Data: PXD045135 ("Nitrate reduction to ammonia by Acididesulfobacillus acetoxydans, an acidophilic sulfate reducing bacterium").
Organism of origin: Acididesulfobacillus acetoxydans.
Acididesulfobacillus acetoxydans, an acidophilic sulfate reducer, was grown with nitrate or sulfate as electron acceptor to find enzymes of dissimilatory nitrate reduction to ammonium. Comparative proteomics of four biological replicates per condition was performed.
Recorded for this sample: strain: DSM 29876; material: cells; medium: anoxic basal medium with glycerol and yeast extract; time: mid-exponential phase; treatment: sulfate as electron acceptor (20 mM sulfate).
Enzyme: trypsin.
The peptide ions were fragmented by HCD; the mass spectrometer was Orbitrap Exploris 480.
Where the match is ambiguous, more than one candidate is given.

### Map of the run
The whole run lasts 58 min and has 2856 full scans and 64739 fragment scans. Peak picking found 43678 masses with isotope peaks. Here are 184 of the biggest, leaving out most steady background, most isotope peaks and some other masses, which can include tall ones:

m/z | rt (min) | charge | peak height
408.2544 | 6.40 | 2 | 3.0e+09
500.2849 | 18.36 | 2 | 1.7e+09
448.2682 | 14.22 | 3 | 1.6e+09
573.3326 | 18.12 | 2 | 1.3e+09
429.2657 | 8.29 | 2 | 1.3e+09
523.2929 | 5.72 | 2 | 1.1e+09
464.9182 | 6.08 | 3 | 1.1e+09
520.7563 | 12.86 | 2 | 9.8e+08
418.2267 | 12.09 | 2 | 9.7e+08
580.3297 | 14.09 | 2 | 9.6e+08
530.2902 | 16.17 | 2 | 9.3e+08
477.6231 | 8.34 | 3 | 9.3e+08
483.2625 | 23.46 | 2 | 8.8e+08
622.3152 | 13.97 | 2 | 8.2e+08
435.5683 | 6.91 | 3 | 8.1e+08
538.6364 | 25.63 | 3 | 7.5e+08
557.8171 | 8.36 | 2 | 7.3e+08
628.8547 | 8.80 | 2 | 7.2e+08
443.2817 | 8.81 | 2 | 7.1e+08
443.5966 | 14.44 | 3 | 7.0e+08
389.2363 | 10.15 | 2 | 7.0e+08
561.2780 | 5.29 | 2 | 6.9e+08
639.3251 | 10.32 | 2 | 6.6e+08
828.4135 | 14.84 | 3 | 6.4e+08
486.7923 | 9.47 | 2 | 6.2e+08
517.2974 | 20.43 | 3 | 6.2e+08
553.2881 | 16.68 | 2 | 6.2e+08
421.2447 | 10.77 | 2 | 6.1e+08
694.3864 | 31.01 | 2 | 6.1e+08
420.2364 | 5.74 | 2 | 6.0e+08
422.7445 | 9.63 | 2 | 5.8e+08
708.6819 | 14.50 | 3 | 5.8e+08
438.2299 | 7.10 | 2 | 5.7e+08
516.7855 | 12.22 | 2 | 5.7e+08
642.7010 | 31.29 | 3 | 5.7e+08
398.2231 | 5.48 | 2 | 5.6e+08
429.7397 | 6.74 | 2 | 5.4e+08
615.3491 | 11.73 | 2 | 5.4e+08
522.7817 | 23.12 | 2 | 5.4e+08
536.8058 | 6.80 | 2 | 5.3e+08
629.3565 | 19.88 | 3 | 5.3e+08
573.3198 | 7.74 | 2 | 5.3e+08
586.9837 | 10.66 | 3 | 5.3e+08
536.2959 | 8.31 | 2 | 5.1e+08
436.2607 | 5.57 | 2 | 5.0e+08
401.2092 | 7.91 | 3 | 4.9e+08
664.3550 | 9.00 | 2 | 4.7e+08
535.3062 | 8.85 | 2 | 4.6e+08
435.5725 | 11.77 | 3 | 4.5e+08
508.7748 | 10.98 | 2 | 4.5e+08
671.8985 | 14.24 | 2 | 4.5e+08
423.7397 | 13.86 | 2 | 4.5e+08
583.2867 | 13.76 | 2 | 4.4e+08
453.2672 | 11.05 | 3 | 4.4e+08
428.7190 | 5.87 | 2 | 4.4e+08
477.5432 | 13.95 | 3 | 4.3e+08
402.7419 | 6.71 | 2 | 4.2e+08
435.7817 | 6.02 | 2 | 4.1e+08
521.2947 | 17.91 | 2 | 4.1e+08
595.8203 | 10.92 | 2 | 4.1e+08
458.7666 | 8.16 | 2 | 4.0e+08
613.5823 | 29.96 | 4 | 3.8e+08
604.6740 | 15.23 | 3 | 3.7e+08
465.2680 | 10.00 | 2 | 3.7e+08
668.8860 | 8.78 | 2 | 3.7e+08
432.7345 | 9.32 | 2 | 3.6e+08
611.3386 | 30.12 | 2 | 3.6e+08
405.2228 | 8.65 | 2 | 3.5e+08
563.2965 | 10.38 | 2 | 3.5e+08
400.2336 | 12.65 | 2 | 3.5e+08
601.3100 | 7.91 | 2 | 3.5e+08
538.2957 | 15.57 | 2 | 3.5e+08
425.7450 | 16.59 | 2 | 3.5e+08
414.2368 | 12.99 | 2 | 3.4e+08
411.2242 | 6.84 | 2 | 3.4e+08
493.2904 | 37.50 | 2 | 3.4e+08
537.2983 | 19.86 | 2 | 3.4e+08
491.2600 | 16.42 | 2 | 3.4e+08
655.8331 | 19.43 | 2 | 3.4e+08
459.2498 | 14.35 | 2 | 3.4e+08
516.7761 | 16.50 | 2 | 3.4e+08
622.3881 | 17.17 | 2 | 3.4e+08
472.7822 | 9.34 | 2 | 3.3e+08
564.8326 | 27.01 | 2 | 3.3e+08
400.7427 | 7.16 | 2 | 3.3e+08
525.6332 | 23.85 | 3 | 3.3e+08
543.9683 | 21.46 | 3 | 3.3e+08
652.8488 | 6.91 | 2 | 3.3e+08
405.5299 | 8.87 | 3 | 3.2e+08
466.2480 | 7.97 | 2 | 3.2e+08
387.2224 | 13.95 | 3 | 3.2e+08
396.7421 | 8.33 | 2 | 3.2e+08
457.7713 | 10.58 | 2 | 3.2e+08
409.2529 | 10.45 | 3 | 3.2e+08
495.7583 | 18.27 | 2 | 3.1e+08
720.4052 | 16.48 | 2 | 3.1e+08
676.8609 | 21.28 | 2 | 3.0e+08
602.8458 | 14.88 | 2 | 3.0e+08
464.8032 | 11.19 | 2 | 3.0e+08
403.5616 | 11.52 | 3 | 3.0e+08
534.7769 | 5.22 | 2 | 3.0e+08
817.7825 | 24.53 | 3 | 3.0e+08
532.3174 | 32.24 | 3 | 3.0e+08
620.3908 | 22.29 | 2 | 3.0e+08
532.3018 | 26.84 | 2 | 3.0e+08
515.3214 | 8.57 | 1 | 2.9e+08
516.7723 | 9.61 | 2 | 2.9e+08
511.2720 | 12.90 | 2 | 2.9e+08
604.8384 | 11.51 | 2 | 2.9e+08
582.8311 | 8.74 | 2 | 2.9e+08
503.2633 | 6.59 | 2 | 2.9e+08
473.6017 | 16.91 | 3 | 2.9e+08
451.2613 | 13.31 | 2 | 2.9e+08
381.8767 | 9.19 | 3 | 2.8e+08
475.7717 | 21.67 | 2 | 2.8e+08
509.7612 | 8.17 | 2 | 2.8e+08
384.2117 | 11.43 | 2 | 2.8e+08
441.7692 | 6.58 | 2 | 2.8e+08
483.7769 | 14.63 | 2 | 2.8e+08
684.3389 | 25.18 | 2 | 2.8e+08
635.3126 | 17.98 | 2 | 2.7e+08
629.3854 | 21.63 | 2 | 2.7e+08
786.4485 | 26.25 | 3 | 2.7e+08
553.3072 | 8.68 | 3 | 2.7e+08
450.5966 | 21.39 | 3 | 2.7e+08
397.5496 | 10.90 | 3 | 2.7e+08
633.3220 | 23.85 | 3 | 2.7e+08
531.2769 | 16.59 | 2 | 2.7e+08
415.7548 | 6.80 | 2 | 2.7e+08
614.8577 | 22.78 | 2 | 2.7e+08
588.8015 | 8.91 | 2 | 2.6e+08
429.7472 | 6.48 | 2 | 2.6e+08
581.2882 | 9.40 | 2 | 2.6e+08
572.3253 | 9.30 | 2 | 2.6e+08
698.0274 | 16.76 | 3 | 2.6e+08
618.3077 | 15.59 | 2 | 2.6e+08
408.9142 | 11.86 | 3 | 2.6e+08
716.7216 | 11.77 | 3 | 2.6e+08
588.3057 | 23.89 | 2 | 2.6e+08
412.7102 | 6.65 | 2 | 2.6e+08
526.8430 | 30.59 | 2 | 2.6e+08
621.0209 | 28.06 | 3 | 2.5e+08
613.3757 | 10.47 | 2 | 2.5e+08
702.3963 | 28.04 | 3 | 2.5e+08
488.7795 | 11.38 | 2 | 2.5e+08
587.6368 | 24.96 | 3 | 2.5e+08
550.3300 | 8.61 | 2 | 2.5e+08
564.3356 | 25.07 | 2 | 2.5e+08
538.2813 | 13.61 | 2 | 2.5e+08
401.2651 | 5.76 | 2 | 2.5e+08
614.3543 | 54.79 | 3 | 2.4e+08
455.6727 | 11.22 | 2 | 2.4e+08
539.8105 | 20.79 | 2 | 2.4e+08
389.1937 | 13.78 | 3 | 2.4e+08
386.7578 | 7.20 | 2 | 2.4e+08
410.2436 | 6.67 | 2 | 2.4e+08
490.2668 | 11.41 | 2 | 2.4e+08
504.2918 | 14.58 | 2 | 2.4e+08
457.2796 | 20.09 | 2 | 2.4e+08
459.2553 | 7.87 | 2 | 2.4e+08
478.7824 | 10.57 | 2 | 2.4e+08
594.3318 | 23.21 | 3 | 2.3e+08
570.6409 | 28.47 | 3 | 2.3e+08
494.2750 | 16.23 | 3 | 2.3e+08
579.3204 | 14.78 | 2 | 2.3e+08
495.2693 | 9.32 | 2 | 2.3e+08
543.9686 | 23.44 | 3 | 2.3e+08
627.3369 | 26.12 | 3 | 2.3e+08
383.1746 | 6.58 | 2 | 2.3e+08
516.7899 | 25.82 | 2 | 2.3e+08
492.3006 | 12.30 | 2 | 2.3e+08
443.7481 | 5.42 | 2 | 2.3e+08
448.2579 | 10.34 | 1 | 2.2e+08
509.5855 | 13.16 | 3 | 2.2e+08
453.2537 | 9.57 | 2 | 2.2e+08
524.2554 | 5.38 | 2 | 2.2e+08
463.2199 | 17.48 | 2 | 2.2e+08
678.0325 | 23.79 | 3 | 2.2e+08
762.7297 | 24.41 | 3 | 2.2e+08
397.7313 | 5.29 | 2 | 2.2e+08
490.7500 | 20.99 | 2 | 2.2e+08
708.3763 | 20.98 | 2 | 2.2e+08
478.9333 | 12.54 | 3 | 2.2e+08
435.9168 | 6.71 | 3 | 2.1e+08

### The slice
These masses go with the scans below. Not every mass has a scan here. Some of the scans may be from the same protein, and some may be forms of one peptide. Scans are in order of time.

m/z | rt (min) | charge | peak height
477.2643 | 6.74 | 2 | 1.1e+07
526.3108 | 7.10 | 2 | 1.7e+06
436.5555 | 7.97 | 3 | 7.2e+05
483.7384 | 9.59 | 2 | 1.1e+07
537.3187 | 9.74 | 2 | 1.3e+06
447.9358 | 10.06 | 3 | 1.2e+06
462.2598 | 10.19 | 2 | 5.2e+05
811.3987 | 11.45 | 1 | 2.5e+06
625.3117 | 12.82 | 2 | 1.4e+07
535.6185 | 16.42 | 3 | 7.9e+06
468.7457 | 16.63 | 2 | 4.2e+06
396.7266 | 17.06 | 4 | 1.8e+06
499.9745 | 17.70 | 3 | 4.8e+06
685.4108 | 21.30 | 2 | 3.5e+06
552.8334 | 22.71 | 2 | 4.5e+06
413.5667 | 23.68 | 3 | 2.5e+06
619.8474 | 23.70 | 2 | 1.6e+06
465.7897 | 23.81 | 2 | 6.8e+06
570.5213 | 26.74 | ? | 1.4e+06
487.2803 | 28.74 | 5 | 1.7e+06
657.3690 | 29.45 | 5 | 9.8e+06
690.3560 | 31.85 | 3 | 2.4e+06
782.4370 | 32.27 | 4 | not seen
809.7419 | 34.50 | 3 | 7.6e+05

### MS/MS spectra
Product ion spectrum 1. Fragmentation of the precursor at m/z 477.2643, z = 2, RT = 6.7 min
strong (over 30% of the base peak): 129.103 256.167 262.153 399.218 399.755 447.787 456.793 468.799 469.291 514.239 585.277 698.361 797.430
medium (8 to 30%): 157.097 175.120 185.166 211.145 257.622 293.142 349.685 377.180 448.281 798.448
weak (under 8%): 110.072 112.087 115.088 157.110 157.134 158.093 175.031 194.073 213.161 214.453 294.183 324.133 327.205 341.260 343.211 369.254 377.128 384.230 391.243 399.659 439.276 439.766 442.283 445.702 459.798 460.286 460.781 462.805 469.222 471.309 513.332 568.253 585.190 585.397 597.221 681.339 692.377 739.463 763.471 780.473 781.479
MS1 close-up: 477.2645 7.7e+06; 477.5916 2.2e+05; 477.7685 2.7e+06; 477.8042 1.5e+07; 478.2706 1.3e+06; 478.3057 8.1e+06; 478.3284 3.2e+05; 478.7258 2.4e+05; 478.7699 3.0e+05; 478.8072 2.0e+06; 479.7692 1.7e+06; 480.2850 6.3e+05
Top candidate: GVVIAHDSR
Est. probability: 0.99
Explained peaks:
175.120	y(1)
262.153	y(2)
377.180	y(3)
514.239	y(4)
257.622	y(4)^2+
585.277	y(5)
293.142	y(5)^2+
698.361	y(6)
349.685	y(6)^2+
797.430	y(7)
399.218	y(7)^2+
157.097	b(2)
256.167	b(3)
369.254	b(4)
692.377	b(7)
157.110	y(1)-18
158.093	y(1)-17
568.253	y(5)-17
681.339	y(6)-17
129.103	a(2)
185.166	internal-VI-28
213.161	internal-VI
324.133	internal-AHD
110.072	H immonium
112.087	R-17 immonium

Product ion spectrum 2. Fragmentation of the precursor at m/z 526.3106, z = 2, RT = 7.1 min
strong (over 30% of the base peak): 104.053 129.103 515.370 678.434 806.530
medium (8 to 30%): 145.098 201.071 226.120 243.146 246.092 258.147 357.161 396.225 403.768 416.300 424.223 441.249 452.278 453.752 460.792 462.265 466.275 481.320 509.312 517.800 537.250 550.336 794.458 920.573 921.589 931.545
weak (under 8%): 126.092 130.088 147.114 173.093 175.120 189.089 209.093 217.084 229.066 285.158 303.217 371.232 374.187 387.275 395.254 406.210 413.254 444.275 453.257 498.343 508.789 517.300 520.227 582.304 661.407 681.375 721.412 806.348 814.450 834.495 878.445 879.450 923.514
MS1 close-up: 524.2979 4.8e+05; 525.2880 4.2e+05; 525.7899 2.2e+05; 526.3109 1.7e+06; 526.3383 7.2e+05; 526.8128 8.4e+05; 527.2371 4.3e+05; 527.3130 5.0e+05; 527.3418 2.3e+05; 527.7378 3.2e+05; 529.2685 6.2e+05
Top candidate: MNKYVIRK
Est. probability: 0.99
Explained peaks:
147.114	y(1)
303.217	y(2)
416.300	y(3)
515.370	y(4)
678.434	y(5)
806.530	y(6)
403.768	y(6)^2+
920.573	y(7)
460.792	y(7)^2+
246.092	b(2)
374.187	b(3)
537.250	b(4)
453.257	b(7)^2+
129.103	y(1)-18
130.088	y(1)-17
498.343	y(4)-17
661.407	y(5)-17
395.254	y(6)-17^2+
452.278	y(7)-17^2+
229.066	b(2)-17
357.161	b(3)-17
520.227	b(4)-17
517.800	prec-17^2+
243.146	internal-NK
406.210	internal-NKY
104.053	M immonium

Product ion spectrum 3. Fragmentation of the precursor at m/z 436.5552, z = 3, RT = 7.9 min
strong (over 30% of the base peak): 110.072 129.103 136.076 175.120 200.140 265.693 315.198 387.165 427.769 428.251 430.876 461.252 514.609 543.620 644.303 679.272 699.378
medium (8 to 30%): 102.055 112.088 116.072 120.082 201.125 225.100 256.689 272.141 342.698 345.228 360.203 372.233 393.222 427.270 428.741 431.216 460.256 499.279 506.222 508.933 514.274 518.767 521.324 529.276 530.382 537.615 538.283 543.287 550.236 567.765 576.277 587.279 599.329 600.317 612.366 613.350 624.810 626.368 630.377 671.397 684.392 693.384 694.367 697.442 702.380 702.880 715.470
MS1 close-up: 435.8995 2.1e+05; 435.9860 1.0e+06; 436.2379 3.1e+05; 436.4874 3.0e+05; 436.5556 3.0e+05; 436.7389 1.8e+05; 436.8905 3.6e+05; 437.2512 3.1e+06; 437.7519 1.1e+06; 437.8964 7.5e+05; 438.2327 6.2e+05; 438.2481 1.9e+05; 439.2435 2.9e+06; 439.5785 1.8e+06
Top candidate: RDDYELRQGR
Est. probability: 0.99
Explained peaks:
175.120	y(1)
360.203	y(3)
315.198	y(5)^2+
461.252	y(7)^2+
518.767	y(8)^2+
576.277	y(9)^2+
272.141	b(2)
387.165	b(3)
550.236	b(4)
679.272	b(5)
499.279	y(4)-17
612.366	y(5)-17
567.765	y(9)-17^2+
430.876	prec-17^3+
102.055	E immonium
112.088	R-17 immonium
136.076	Y immonium

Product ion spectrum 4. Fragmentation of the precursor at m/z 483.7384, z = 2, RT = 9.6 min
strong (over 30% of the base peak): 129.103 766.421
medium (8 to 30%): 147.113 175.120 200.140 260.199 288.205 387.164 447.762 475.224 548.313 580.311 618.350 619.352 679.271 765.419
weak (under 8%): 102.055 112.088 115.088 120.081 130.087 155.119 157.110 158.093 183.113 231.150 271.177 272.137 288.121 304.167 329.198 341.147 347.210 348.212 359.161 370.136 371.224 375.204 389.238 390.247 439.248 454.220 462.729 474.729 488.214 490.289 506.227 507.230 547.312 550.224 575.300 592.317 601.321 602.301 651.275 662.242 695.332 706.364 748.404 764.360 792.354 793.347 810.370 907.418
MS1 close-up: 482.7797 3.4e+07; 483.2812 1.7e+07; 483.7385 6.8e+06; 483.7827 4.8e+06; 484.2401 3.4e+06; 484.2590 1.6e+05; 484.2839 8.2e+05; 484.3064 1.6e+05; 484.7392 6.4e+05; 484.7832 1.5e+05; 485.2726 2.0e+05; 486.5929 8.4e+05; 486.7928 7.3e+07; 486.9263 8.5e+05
Against scan 3, this peptide measures about 341.18 Da lighter. Recurring here: that scan's b(2), b(3), b(4), b(5) and y(1).
Top candidate: RDDYELR
Est. probability: 0.99
Explained peaks:
175.120	y(1)
288.205	y(2)
580.311	y(4)
695.332	y(5)
810.370	y(6)
272.137	b(2)
387.164	b(3)
550.224	b(4)
679.271	b(5)
792.354	b(6)
157.110	y(1)-18
158.093	y(1)-17
271.177	y(2)-17
793.347	y(6)-17
370.136	b(3)-17
662.242	b(5)-17
651.275	a(5)
764.360	a(6)
474.729	prec-18^2+
475.224	prec-17^2+
102.055	E immonium
112.088	R-17 immonium
Probably mixed in: AKFAGTEIK, 2+, precursor 482.78. Ions: y(1) 147.113, b(2) 200.140, y(2) 260.199, b(3) 347.210, y(4) 490.289, y(5) 547.312, y(6) 618.350, y(7) 765.419

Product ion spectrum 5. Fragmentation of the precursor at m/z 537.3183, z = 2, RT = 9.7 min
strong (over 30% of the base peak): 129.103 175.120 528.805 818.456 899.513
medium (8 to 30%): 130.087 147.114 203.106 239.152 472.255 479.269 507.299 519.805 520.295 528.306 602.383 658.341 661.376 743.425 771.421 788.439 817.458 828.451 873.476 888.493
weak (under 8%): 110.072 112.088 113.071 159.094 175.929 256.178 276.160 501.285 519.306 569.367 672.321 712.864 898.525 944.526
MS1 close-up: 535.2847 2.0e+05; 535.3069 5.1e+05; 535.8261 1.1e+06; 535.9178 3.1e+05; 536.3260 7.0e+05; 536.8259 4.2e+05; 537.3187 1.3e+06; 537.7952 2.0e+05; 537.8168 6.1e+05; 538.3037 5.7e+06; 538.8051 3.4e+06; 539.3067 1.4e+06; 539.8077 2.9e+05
Top candidate: VRSEWLKR
Est. probability: 0.98
Explained peaks:
175.120	y(1)
602.383	y(4)
818.456	y(6)
256.178	b(2)
472.255	b(4)
658.341	b(5)
771.421	b(6)
899.513	b(7)
479.269	y(7)-17^2+
239.152	b(2)-17
743.425	a(6)
528.306	prec-18^2+
528.805	prec-17^2+
112.088	R-17 immonium
159.094	W immonium

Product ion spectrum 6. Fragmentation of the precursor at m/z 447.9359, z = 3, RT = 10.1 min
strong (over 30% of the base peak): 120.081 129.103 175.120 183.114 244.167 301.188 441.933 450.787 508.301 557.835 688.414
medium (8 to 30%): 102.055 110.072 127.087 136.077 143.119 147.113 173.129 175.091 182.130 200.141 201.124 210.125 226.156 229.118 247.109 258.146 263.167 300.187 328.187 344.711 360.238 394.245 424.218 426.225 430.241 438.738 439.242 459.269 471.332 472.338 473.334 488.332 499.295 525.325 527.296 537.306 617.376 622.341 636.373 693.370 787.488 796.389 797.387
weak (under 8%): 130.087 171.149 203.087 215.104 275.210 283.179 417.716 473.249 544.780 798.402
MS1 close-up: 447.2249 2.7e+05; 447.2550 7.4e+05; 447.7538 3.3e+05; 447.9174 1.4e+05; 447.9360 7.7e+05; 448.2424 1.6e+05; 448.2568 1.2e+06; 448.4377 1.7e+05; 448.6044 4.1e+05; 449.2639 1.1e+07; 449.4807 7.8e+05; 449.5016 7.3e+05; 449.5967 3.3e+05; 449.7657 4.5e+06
Top candidate: QVVDLVAEKKGR
Est. probability: 0.99
Explained peaks:
175.120	y(1)
360.238	y(3)
488.332	y(4)
617.376	y(5)
688.414	y(6)
344.711	y(6)^2+
787.488	y(7)
394.245	y(7)^2+
450.787	y(8)^2+
508.301	y(9)^2+
557.835	y(10)^2+
300.187	y(5)-18^2+
499.295	y(9)-18^2+
210.125	b(2)-18
424.218	b(4)-18
537.306	b(5)-18
636.373	b(6)-18
200.141	a(2)
441.933	prec-18^3+
201.124	internal-DL-28
215.104	internal-VD
229.118	internal-DL
258.146	internal-EK
328.187	internal-VDL
102.055	E immonium

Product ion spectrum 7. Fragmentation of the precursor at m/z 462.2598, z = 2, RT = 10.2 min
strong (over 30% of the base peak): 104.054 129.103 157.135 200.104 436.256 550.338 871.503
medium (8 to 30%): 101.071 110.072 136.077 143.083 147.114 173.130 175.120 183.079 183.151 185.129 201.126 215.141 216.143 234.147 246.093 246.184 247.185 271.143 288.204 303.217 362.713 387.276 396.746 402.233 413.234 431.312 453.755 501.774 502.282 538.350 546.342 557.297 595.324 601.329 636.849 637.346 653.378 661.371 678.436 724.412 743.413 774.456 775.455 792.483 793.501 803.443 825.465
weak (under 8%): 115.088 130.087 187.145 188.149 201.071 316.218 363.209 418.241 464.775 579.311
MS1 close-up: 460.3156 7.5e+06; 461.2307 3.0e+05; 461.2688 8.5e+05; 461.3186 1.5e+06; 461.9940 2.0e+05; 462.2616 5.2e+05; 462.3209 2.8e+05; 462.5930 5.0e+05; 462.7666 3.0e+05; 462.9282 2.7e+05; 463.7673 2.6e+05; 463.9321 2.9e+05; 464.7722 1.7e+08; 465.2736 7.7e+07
Against scan 2, the neutral mass is about 128.10 Da lighter. The peaks in common include that scan's b(2). Moved by the same mass: scan 2's y(2) to 175.120 (y(1) here), y(3) to 288.204 (y(2) here), y(4) to 387.276 (y(3) here), y(5) to 550.338 (y(4) here), y(6) to 678.436 (y(5) here).
Top candidate: MNKYVIR
Est. probability: 0.90
Explained peaks:
175.120	y(1)
288.204	y(2)
387.276	y(3)
550.338	y(4)
678.436	y(5)
792.483	y(6)
396.746	y(6)^2+
246.093	b(2)
775.455	y(6)-17
453.755	prec-17^2+
104.054	M immonium
136.077	Y immonium
Probably mixed in: LAAQMPLDDKRK, 3+, precursor 462.59. Ions: y(1) 147.114, b(2) 185.129, y(2) 303.217, y(3) 431.312, y(4) 546.342, y(5) 661.371, y(6) 774.456, y(7) 871.503

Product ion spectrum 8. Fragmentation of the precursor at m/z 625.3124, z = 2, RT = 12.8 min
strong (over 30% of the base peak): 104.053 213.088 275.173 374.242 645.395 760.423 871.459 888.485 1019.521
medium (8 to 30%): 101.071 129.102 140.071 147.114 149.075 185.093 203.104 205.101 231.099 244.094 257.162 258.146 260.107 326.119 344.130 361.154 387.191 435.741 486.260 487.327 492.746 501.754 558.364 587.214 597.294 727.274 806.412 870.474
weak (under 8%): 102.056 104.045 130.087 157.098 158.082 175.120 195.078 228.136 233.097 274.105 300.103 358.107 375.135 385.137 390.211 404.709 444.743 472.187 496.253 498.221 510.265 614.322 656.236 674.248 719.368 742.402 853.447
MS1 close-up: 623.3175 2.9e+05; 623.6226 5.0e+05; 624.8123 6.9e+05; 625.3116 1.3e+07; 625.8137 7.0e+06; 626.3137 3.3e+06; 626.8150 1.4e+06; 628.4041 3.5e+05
Top candidate: ETMQDSALVQK
Est. probability: 0.99
Explained peaks:
147.114	y(1)
275.173	y(2)
374.242	y(3)
487.327	y(4)
558.364	y(5)
645.395	y(6)
760.423	y(7)
888.485	y(8)
444.743	y(8)^2+
1019.521	y(9)
510.265	y(9)^2+
231.099	b(2)
129.102	y(1)-18
130.087	y(1)-17
257.162	y(2)-18
258.146	y(2)-17
870.474	y(8)-18
871.459	y(8)-17
435.741	y(8)-18^2+
501.754	y(9)-17^2+
213.088	b(2)-18
344.130	b(3)-18
472.187	b(4)-18
587.214	b(5)-18
674.248	b(6)-18
102.056	a(1)
203.104	a(2)
205.101	internal-TM-28
228.136	internal-VQ
233.097	internal-TM
244.094	internal-QD
260.107	internal-MQ
274.105	internal-DSA
361.154	internal-TMQ
375.135	internal-MQD
387.191	internal-DSAL
101.071	Q immonium
104.053	M immonium

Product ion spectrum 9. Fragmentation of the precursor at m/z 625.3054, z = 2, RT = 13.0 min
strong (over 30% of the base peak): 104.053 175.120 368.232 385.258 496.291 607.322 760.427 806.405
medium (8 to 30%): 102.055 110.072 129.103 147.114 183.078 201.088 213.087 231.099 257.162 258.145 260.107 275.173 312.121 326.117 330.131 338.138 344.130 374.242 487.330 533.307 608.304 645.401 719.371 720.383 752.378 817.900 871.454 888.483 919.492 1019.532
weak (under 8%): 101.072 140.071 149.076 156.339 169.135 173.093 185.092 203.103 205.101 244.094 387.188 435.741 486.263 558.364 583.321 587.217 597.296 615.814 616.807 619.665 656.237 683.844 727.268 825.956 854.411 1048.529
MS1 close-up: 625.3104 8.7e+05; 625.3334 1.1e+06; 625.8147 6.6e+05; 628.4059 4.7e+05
The same precursor as scan 8 and at about the same time. The peaks in common include that scan's y(2), y(3), y(4), y(5), y(6), y(7), y(8) and y(9).
Top candidate: ETMQDSALVQK
Est. probability: 0.90
Explained peaks:
147.114	y(1)
275.173	y(2)
374.242	y(3)
487.330	y(4)
558.364	y(5)
645.401	y(6)
760.427	y(7)
888.483	y(8)
1019.532	y(9)
231.099	b(2)
129.103	y(1)-18
257.162	y(2)-18
258.145	y(2)-17
871.454	y(8)-17
435.741	y(8)-18^2+
213.087	b(2)-18
344.130	b(3)-18
587.217	b(5)-18
102.055	a(1)
203.103	a(2)
387.188	internal-DSAL
101.072	Q immonium
104.053	M immonium

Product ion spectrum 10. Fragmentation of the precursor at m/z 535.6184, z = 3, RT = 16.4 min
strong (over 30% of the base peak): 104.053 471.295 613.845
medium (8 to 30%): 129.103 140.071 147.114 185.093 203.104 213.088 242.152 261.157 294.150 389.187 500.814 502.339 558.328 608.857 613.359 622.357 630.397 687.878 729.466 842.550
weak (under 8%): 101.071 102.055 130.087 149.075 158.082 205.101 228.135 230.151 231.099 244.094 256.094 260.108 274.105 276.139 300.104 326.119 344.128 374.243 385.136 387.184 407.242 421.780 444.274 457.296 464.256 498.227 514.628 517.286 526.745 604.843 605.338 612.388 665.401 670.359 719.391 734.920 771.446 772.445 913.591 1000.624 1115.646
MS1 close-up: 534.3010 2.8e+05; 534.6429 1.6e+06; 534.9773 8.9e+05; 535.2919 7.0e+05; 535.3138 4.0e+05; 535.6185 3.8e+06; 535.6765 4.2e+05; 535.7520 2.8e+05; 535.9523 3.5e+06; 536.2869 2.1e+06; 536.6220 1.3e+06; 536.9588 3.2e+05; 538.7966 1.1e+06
Compared with scan 8, the neutral mass is about 355.22 Da heavier. Shared peaks include scan 8's b(2) and y(1). Shifted by that mass: that scan's y(2) to 630.397 (y(5) here), y(3) to 729.466 (y(6) here), y(4) to 842.550 (y(7) here), y(5) to 913.591 (y(8) here), y(6) to 1000.624 (y(9) here).
Top candidate: ETMQDSALVQKINK
Est. probability: 0.99
Explained peaks:
147.114	y(1)
261.157	y(2)
374.243	y(3)
502.339	y(4)
630.397	y(5)
729.466	y(6)
842.550	y(7)
421.780	y(7)^2+
913.591	y(8)
457.296	y(8)^2+
1000.624	y(9)
500.814	y(9)^2+
1115.646	y(10)
558.328	y(10)^2+
622.357	y(11)^2+
687.878	y(12)^2+
231.099	b(2)
129.103	y(1)-18
130.087	y(1)-17
613.845	y(11)-17^2+
213.088	b(2)-18
344.128	b(3)-18
102.055	a(1)
203.104	a(2)
228.135	internal-VQ
244.094	internal-QD
256.094	internal-DSA-18
260.108	internal-MQ
274.105	internal-DSA
101.071	Q immonium
104.053	M immonium

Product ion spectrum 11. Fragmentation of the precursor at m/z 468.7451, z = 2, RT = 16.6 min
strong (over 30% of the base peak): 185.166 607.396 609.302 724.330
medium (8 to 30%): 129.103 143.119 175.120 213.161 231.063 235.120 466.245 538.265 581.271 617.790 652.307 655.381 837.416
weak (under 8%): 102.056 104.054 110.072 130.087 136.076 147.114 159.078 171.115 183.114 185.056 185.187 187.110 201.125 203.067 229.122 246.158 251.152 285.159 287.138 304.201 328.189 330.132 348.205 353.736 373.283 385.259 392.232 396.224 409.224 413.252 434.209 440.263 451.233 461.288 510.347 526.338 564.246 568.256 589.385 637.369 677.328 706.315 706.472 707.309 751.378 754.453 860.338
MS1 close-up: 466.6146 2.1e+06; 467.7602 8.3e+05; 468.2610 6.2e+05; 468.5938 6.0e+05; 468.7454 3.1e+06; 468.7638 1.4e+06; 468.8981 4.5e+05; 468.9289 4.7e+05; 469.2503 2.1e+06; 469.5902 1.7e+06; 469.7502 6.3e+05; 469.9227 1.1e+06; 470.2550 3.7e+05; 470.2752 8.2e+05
Top candidate: VLDASFER
Est. probability: 0.99
Explained peaks:
175.120	y(1)
451.233	y(3)
538.265	y(4)
609.302	y(5)
724.330	y(6)
837.416	y(7)
213.161	b(2)
328.189	b(3)
287.138	y(2)-17
434.209	y(3)-17
706.315	y(6)-18
707.309	y(6)-17
185.166	a(2)
159.078	internal-AS
201.125	internal-LD-28
229.122	internal-LD
102.056	E immonium
Probably mixed in: KGQVLEVADGYAR, 3+, precursor 469.25. Ions: y(2) 246.158, y(3) 409.224, b(4) 413.252, y(4) 466.245, b(5) 526.338, y(5) 581.271, y(6) 652.307, b(6) 655.381, y(7) 751.378, b(7) 754.453

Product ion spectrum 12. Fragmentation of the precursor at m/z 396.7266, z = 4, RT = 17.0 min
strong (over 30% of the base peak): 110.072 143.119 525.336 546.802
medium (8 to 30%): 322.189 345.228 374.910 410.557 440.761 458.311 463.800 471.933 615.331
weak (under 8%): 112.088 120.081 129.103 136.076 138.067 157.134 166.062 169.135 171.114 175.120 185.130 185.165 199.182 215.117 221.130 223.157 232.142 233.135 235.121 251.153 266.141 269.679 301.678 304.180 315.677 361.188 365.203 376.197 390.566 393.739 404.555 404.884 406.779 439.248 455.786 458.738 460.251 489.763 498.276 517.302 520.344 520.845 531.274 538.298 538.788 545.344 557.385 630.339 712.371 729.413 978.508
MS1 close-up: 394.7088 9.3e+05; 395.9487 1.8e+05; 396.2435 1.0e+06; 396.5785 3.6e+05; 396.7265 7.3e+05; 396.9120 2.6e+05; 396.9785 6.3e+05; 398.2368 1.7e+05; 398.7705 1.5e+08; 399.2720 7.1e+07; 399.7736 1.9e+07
Top candidate: GLALHPDLLREHGR
Est. probability: 0.99
Explained peaks:
175.120	y(1)
232.142	y(2)
440.761	y(7)^2+
498.276	y(8)^2+
546.802	y(9)^2+
615.331	y(10)^2+
410.557	y(10)^3+
471.933	y(12)^3+
171.114	b(2)
215.117	y(2)-17
978.508	y(8)-17
489.763	y(8)-17^2+
143.119	a(2)
157.134	internal-LA-28
185.130	internal-LA
223.157	internal-LH-28
235.121	internal-HP
251.153	internal-LH
322.189	internal-ALH
110.072	H immonium
112.088	R-17 immonium
Probably mixed in: M[Oxidation]LNRVVLIGR, 3+, precursor 396.24. Ions: y(3) 345.228, y(4) 458.311, b(4) 531.274, b(5) 630.339, b(6) 729.413

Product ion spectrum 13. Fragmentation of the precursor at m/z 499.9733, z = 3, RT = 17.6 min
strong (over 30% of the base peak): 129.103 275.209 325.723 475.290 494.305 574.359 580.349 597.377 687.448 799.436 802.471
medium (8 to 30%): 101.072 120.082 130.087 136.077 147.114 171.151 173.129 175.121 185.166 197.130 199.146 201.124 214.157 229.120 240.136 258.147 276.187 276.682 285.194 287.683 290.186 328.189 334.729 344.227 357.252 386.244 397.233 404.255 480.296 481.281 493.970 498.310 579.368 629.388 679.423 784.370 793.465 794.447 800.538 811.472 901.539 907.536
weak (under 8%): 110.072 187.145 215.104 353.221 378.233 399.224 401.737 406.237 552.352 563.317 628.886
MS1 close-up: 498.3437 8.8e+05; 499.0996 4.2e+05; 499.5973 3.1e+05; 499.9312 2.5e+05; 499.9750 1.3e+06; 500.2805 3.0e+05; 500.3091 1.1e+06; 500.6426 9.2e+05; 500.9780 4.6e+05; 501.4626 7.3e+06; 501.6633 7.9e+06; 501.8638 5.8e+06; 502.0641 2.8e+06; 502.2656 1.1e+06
Top candidate: QLKQVVDLVAEKK
Est. probability: 0.99
Explained peaks:
147.114	y(1)
275.209	y(2)
404.255	y(3)
475.290	y(4)
574.359	y(5)
287.683	y(5)^2+
687.448	y(6)
344.227	y(6)^2+
802.471	y(7)
401.737	y(7)^2+
901.539	y(8)
628.886	y(11)^2+
498.310	b(4)
597.377	b(5)
811.472	b(7)
406.237	b(7)^2+
129.103	y(1)-18
130.087	y(1)-17
386.244	y(3)-18
353.221	b(3)-17
480.296	b(4)-18
481.281	b(4)-17
579.368	b(5)-18
580.349	b(5)-17
290.186	b(5)-18^2+
679.423	b(6)-17
793.465	b(7)-18
794.447	b(7)-17
397.233	b(7)-18^2+
907.536	b(8)-17
101.072	a(1)
214.157	a(2)
493.970	prec-18^3+
494.305	prec-17^3+
171.151	internal-VV-28
199.146	internal-VV
201.124	internal-DL-28
215.104	internal-VD
229.120	internal-DL
240.136	internal-EK-18
258.147	internal-EK
328.189	internal-VDL
399.224	internal-DLVA
629.388	y(11)^2+ 13C

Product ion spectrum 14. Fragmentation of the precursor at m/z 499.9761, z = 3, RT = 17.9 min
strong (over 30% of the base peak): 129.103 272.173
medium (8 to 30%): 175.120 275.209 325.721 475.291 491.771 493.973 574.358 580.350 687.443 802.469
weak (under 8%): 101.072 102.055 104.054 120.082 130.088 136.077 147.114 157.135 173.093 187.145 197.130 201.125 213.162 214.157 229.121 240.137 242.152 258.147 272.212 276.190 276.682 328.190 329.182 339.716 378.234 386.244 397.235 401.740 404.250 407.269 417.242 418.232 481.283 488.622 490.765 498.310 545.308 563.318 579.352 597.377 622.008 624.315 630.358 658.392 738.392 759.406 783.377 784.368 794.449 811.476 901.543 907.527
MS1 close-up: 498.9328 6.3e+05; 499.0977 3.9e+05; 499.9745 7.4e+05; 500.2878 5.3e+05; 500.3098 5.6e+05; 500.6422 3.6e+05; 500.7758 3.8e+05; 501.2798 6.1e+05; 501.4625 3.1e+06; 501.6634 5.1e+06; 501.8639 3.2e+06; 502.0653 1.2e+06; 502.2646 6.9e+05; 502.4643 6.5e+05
Same precursor as scan 13 and at about the same time. Recurring here: scan 13's y(2), y(3), y(4), y(5), y(6), y(7), y(7)^2+ and y(8).
Top candidate: QLKQVVDLVAEKK
Est. probability: 0.99
Explained peaks:
147.114	y(1)
275.209	y(2)
404.250	y(3)
475.291	y(4)
574.358	y(5)
687.443	y(6)
802.469	y(7)
401.740	y(7)^2+
901.543	y(8)
242.152	b(2)
498.310	b(4)
597.377	b(5)
811.476	b(7)
129.103	y(1)-18
130.088	y(1)-17
386.244	y(3)-18
481.283	b(4)-17
580.350	b(5)-17
339.716	b(6)-18^2+
794.449	b(7)-17
397.235	b(7)-18^2+
907.527	b(8)-17
101.072	a(1)
214.157	a(2)
493.973	prec-18^3+
328.190	internal-VDL
329.182	internal-AEK
102.055	E immonium

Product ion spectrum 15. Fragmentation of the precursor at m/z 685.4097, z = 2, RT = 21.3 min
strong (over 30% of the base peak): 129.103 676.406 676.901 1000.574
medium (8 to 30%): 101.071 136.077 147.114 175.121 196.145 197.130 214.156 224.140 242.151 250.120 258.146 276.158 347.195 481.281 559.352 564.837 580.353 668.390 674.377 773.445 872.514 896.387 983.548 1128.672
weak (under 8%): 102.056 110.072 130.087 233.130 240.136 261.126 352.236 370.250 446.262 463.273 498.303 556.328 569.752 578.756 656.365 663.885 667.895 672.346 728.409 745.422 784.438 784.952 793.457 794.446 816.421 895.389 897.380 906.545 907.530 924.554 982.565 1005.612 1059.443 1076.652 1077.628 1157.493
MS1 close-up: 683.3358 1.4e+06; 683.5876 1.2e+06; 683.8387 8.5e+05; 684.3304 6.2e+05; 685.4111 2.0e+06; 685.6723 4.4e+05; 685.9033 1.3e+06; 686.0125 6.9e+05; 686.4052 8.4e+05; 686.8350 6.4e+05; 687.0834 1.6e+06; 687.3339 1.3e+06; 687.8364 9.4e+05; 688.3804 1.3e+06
Relative to scan 13, this peptide measures about 128.09 Da lighter. The peaks in common include scan 13's b(4) and y(1). Shifted by that mass: scan 13's y(3) to 276.158 (y(2) here), y(4) to 347.195 (y(3) here), y(5) to 446.262 (y(4) here), y(6) to 559.352 (y(5) here), y(7) to 674.377 (y(6) here).
Top candidate: QLKQVVDLVAEK
Est. probability: 0.99
Explained peaks:
147.114	y(1)
276.158	y(2)
347.195	y(3)
446.262	y(4)
559.352	y(5)
674.377	y(6)
773.445	y(7)
872.514	y(8)
1000.574	y(9)
1128.672	y(10)
564.837	y(10)^2+
242.151	b(2)
370.250	b(3)
498.303	b(4)
924.554	b(8)
129.103	y(1)-18
130.087	y(1)-17
258.146	y(2)-18
656.365	y(6)-18
982.565	y(9)-18
983.548	y(9)-17
556.328	y(10)-17^2+
224.140	b(2)-18
352.236	b(3)-18
481.281	b(4)-17
580.353	b(5)-17
793.457	b(7)-18
794.446	b(7)-17
906.545	b(8)-18
907.530	b(8)-17
1005.612	b(9)-18
1076.652	b(10)-18
1077.628	b(10)-17
101.071	a(1)
214.156	a(2)
676.406	prec-18^2+
676.901	prec-17^2+
102.056	E immonium

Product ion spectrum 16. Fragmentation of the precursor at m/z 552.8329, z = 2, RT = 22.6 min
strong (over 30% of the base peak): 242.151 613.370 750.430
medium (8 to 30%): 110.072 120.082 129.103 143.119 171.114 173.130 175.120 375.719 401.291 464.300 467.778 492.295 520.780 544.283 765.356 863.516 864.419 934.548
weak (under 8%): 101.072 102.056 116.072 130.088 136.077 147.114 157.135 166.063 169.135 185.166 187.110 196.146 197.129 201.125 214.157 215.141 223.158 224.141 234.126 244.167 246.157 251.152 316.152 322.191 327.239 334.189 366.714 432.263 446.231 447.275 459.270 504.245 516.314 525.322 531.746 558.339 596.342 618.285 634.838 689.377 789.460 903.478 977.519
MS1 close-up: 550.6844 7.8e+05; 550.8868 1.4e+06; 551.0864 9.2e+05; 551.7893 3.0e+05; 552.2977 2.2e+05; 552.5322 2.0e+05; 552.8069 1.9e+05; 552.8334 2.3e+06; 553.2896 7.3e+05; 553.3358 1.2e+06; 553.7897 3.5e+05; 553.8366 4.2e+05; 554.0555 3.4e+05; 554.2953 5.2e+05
Against scan 12, the neutral mass is about 479.23 Da lighter. Recurring here: that scan's b(2) and y(1). Shifted by that mass, divided by the ion's charge: that scan's y(10)^2+ to 375.719 (y(6)^2+ here).
Top candidate: GLALHPDLLR
Est. probability: 0.99
Explained peaks:
175.120	y(1)
401.291	y(3)
516.314	y(4)
613.370	y(5)
750.430	y(6)
375.719	y(6)^2+
863.516	y(7)
432.263	y(7)^2+
934.548	y(8)
467.778	y(8)^2+
171.114	b(2)
242.151	b(3)
492.295	b(5)
596.342	y(5)-17
366.714	y(6)-18^2+
459.270	y(8)-17^2+
224.141	b(3)-18
143.119	a(2)
214.157	a(3)
464.300	a(5)
223.158	internal-LH-28
251.152	internal-LH
322.191	internal-ALH
110.072	H immonium

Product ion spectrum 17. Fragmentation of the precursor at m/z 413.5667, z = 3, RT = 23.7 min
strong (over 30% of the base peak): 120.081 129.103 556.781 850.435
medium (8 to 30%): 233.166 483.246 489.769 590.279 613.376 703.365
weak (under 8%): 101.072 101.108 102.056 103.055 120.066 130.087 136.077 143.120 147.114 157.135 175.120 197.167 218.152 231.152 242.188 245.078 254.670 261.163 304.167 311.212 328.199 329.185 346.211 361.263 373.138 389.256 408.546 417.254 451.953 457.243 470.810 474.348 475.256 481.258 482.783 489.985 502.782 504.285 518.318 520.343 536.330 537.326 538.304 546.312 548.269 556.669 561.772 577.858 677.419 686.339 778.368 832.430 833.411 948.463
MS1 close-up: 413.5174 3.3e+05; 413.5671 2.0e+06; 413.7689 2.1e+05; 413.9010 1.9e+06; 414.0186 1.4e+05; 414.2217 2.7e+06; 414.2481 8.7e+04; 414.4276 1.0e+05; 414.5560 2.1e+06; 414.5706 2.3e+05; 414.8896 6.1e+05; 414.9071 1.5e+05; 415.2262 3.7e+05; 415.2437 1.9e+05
Top candidate: FLKFLDEQAK
Est. probability: 0.99
Explained peaks:
147.114	y(1)
218.152	y(2)
346.211	y(3)
475.256	y(4)
590.279	y(5)
703.365	y(6)
850.435	y(7)
489.769	y(8)^2+
546.312	y(9)^2+
261.163	b(2)
389.256	b(3)
536.330	b(4)
129.103	y(1)-18
130.087	y(1)-17
328.199	y(3)-18
329.185	y(3)-17
457.243	y(4)-18
686.339	y(6)-17
832.430	y(7)-18
833.411	y(7)-17
481.258	y(8)-17^2+
518.318	b(4)-18
233.166	a(2)
361.263	a(3)
242.188	internal-LK
245.078	internal-DE
373.138	internal-DEQ
504.285	internal-KFLD
101.072	Q immonium
101.108	K immonium
102.056	E immonium
120.081	F immonium

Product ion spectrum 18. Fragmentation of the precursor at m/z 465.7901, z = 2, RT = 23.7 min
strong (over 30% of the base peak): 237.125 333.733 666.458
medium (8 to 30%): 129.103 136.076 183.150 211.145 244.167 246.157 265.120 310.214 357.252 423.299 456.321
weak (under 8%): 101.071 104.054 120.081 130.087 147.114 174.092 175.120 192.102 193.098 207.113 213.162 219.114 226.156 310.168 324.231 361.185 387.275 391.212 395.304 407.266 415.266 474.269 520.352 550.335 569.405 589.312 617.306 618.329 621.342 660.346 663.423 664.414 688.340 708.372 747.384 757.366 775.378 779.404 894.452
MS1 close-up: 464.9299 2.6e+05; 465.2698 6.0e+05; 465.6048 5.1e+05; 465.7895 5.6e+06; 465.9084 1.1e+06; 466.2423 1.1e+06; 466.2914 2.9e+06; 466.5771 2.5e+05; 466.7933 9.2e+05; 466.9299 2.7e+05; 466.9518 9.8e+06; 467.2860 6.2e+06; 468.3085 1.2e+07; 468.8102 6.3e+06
Top candidate: TYPLVLPK
Est. probability: 0.99
Explained peaks:
147.114	y(1)
244.167	y(2)
357.252	y(3)
456.321	y(4)
569.405	y(5)
666.458	y(6)
333.733	y(6)^2+
415.266	y(7)^2+
265.120	b(2)
129.103	y(1)-18
130.087	y(1)-17
226.156	y(2)-18
237.125	a(2)
183.150	internal-PL-28
211.145	internal-PL
213.162	internal-LV
310.214	internal-PLV
423.299	internal-PLVL
520.352	internal-PLVLP
136.076	Y immonium
Probably mixed in: SRFPEASFIDAR, 3+, precursor 465.91. Ions: y(1) 175.120, y(2) 246.157, y(3) 361.185, b(3) 391.212, y(4) 474.269, b(5) 617.306, y(5) 621.342, b(6) 688.340, y(6) 708.372, b(7) 775.378, y(7) 779.404

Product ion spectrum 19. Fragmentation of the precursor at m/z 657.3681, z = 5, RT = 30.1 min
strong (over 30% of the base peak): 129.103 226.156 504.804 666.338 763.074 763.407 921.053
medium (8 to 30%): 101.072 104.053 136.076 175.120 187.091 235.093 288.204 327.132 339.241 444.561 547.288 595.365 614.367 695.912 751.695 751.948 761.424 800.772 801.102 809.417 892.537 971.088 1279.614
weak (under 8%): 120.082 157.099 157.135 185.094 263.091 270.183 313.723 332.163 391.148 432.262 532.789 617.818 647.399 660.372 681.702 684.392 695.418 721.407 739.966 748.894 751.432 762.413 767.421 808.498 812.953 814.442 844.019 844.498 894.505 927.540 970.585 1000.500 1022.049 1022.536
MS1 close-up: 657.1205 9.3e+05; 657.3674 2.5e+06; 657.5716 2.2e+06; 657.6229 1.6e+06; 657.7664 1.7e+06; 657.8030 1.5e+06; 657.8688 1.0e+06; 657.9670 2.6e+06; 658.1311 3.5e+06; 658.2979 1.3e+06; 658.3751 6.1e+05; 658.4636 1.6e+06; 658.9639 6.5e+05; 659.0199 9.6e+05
Top candidate: MMQLVNRDLNQVGPAILEINRNHPLIKR
Est. probability: 0.90
Explained peaks:
175.120	y(1)
313.723	y(5)^2+
695.418	y(11)^2+
751.948	y(12)^2+
808.498	y(13)^2+
844.019	y(14)^2+
892.537	y(15)^2+
595.365	y(15)^3+
921.053	y(16)^2+
614.367	y(16)^3+
970.585	y(17)^2+
647.399	y(17)^3+
263.091	b(2)
391.148	b(3)
235.093	a(2)
101.072	Q immonium
104.053	M immonium
971.088	y(17)^2+ 13C

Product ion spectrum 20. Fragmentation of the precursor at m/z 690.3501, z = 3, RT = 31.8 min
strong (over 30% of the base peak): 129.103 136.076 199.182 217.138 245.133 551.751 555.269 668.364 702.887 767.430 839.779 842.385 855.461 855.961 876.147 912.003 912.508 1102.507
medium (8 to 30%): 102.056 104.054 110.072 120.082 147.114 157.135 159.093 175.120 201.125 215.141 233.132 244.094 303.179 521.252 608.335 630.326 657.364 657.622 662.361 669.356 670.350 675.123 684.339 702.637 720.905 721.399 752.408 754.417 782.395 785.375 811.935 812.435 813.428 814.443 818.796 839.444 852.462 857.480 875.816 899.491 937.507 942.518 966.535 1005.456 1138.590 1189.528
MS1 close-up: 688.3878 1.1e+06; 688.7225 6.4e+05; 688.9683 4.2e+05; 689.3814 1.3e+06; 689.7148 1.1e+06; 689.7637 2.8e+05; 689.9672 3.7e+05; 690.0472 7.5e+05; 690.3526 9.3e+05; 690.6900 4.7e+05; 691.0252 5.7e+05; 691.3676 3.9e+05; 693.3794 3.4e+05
Top candidate: LADSPAIVLSPYGTYSMQR
Est. probability: 0.90
Explained peaks:
175.120	y(1)
303.179	y(2)
521.252	y(4)
785.375	y(6)
842.385	y(7)
1005.456	y(8)
1102.507	y(9)
551.751	y(9)^2+
1189.528	y(10)
555.269	b(6)
668.364	b(7)
767.430	b(8)
157.135	a(2)
684.339	prec-18^3+
104.054	M immonium
136.076	Y immonium

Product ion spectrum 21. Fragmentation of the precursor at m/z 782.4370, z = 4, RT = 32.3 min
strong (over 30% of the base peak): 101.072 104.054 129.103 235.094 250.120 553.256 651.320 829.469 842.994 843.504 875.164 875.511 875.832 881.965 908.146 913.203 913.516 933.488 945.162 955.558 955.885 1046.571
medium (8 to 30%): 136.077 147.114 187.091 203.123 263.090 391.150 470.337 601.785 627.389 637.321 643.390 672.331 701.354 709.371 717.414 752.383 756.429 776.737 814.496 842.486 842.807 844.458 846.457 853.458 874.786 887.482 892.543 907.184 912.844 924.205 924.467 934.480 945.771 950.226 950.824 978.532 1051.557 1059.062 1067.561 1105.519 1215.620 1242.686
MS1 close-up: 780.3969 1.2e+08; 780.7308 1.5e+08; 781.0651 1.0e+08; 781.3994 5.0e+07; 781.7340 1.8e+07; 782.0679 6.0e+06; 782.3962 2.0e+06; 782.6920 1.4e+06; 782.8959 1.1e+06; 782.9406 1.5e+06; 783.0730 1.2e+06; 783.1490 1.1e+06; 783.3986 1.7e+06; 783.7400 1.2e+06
Compared with scan 19, the neutral mass is about 156.09 Da lighter. Recurring here: scan 19's b(2) and b(3). Shifted by that mass, divided by the ion's charge: scan 19's y(15)^2+ to 814.496 (y(14)^2+ here), y(16)^2+ to 842.994 (y(15)^2+ here), y(17)^2+ to 892.543 (y(16)^2+ here).
Top candidate: MMQLVNRDLNQVGPAILEINRNHPLIK
Est. probability: 0.90
Explained peaks:
147.114	y(1)
470.337	y(4)
814.496	y(14)^2+
842.994	y(15)^2+
892.543	y(16)^2+
875.164	y(23)^3+
912.844	y(24)^3+
955.558	y(25)^3+
263.090	b(2)
391.150	b(3)
1215.620	b(10)
672.331	b(11)^2+
129.103	y(1)-18
881.965	b(16)-18^2+
235.094	a(2)
101.072	Q immonium
104.054	M immonium
843.504	y(15)^2+ 13C
955.885	y(25)^3+ 13C
Probably mixed in: MVNIAMHGHNPVLSEMVVAAAR, 3+, precursor 783.07. Ions: y(7) 717.414, y(8) 846.457, y(9) 933.488, y(10) 1046.571

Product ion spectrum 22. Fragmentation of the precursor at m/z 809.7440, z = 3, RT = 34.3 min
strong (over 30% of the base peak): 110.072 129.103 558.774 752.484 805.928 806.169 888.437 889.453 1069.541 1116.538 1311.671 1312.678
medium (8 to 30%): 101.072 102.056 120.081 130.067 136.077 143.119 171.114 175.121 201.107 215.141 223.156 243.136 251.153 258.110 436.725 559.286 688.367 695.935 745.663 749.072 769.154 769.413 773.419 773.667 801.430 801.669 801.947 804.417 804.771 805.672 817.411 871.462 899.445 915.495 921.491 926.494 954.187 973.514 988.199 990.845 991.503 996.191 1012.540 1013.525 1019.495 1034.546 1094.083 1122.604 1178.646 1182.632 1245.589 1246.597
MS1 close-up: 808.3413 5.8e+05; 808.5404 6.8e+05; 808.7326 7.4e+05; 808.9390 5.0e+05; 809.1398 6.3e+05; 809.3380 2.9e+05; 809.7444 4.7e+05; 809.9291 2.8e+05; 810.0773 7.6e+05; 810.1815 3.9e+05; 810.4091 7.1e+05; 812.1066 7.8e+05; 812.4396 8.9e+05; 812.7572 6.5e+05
Top candidate: IEARENWLGLEPMAEEEALAR
Est. probability: 0.99
Explained peaks:
175.121	y(1)
688.367	y(6)
817.411	y(7)
888.437	y(8)
1019.495	y(9)
1116.538	y(10)
558.774	y(10)^2+
1245.589	y(11)
243.136	b(2)
899.445	b(7)
1012.540	b(8)
1069.541	b(9)
1182.632	b(10)
1311.671	b(11)
215.141	a(2)
102.056	E immonium
1246.597	y(11) 13C
1312.678	b(11) 13C

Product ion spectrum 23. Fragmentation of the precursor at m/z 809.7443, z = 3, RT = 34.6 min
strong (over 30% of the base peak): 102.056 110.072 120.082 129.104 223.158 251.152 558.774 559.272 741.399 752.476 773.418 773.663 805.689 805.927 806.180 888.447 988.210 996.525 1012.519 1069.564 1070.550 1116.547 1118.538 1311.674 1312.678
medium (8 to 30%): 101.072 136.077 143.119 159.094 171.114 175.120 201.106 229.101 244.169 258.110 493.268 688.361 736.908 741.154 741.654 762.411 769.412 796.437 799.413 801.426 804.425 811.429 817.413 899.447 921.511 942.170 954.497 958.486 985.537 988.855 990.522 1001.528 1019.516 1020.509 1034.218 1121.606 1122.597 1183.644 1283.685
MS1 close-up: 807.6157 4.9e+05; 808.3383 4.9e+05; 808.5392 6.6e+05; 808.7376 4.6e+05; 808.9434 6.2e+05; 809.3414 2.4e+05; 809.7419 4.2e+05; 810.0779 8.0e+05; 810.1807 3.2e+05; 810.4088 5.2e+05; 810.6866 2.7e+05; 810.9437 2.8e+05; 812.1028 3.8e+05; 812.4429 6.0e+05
The same precursor as scan 22 and at about the same time. Shared peaks include that scan's b(9), b(11), y(1), y(6), y(7), y(8), y(10) and y(10)^2+.
Top candidate: IEARENWLGLEPMAEEEALAR
Est. probability: 0.90
Explained peaks:
175.120	y(1)
688.361	y(6)
817.413	y(7)
888.447	y(8)
1116.547	y(10)
558.774	y(10)^2+
899.447	b(7)
1012.519	b(8)
1069.564	b(9)
1311.674	b(11)
799.413	y(7)-18
1118.538	b(20)-17^2+
1283.685	a(11)
102.056	E immonium
159.094	W immonium
559.272	y(10)^2+ 13C
1312.678	b(11) 13C

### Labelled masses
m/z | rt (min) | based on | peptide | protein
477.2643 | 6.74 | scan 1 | GVVIAHDSR | Phosphoglucomutase (A0A8S0X5N7)
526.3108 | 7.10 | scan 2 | MNKYVIRK | Phosphoglucomutase (A0A8S0X5N7)
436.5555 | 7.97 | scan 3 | RDDYELRQGR | Phosphoglucomutase (A0A8S0X5N7)
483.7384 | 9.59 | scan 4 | RDDYELR | Phosphoglucomutase (A0A8S0X5N7)
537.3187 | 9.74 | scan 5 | VRSEWLKR | Phosphoglucomutase (A0A8S0X5N7)
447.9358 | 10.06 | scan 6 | QVVDLVAEKKGR | rsfS
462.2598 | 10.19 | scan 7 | MNKYVIR | Phosphoglucomutase (A0A8S0X5N7)
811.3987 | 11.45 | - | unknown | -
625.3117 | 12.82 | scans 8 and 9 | ETMQDSALVQK | htpG
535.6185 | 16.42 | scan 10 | ETMQDSALVQKINK | htpG
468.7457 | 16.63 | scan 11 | VLDASFER | Phosphoglucomutase (A0A8S0X5N7)
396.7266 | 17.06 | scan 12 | GLALHPDLLREHGR | Phosphoglucomutase (A0A8S0X5N7)
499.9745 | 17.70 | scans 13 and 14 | QLKQVVDLVAEKK | rsfS
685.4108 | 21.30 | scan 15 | QLKQVVDLVAEK | rsfS
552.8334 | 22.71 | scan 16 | GLALHPDLLR | Phosphoglucomutase (A0A8S0X5N7)
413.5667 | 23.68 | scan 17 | FLKFLDEQAK | htpG
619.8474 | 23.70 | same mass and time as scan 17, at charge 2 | FLKFLDEQAK | htpG
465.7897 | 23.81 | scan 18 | TYPLVLPK | Phosphoglucomutase (A0A8S0X5N7)
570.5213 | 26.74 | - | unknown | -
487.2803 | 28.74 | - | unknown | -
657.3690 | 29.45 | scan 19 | MMQLVNRDLNQVGPAILEINRNHPLIKR | htpG
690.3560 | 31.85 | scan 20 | LADSPAIVLSPYGTYSMQR | htpG
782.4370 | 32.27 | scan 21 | MMQLVNRDLNQVGPAILEINRNHPLIK | htpG
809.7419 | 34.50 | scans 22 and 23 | IEARENWLGLEPMAEEEALAR | Phosphoglucomutase (A0A8S0X5N7)

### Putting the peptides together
- Scans 1, 2, 3, 4, 5, 7, 11, 12, 16, 18, 22 and 23: 11 peptides of Phosphoglucomutase (DEACI_2489, A0A8S0X5N7). These scans cover residues 58-65, 85-93, 175-195, 215-228, 497-506, 513-520 and 558-573 of its 586 residues.
- Scans 6, 13, 14 and 15: 3 peptides of Ribosomal silencing factor RsfS (rsfS, A0A8S0WKI3). These scans cover residues 9-23 of its 115 residues.
- Scans 8, 9, 10, 17, 19, 20 and 21: 6 peptides of Chaperone protein HtpG (htpG, A0A8S0XBU3). These scans cover residues 324-337, 343-352 and 520-566 of its 615 residues.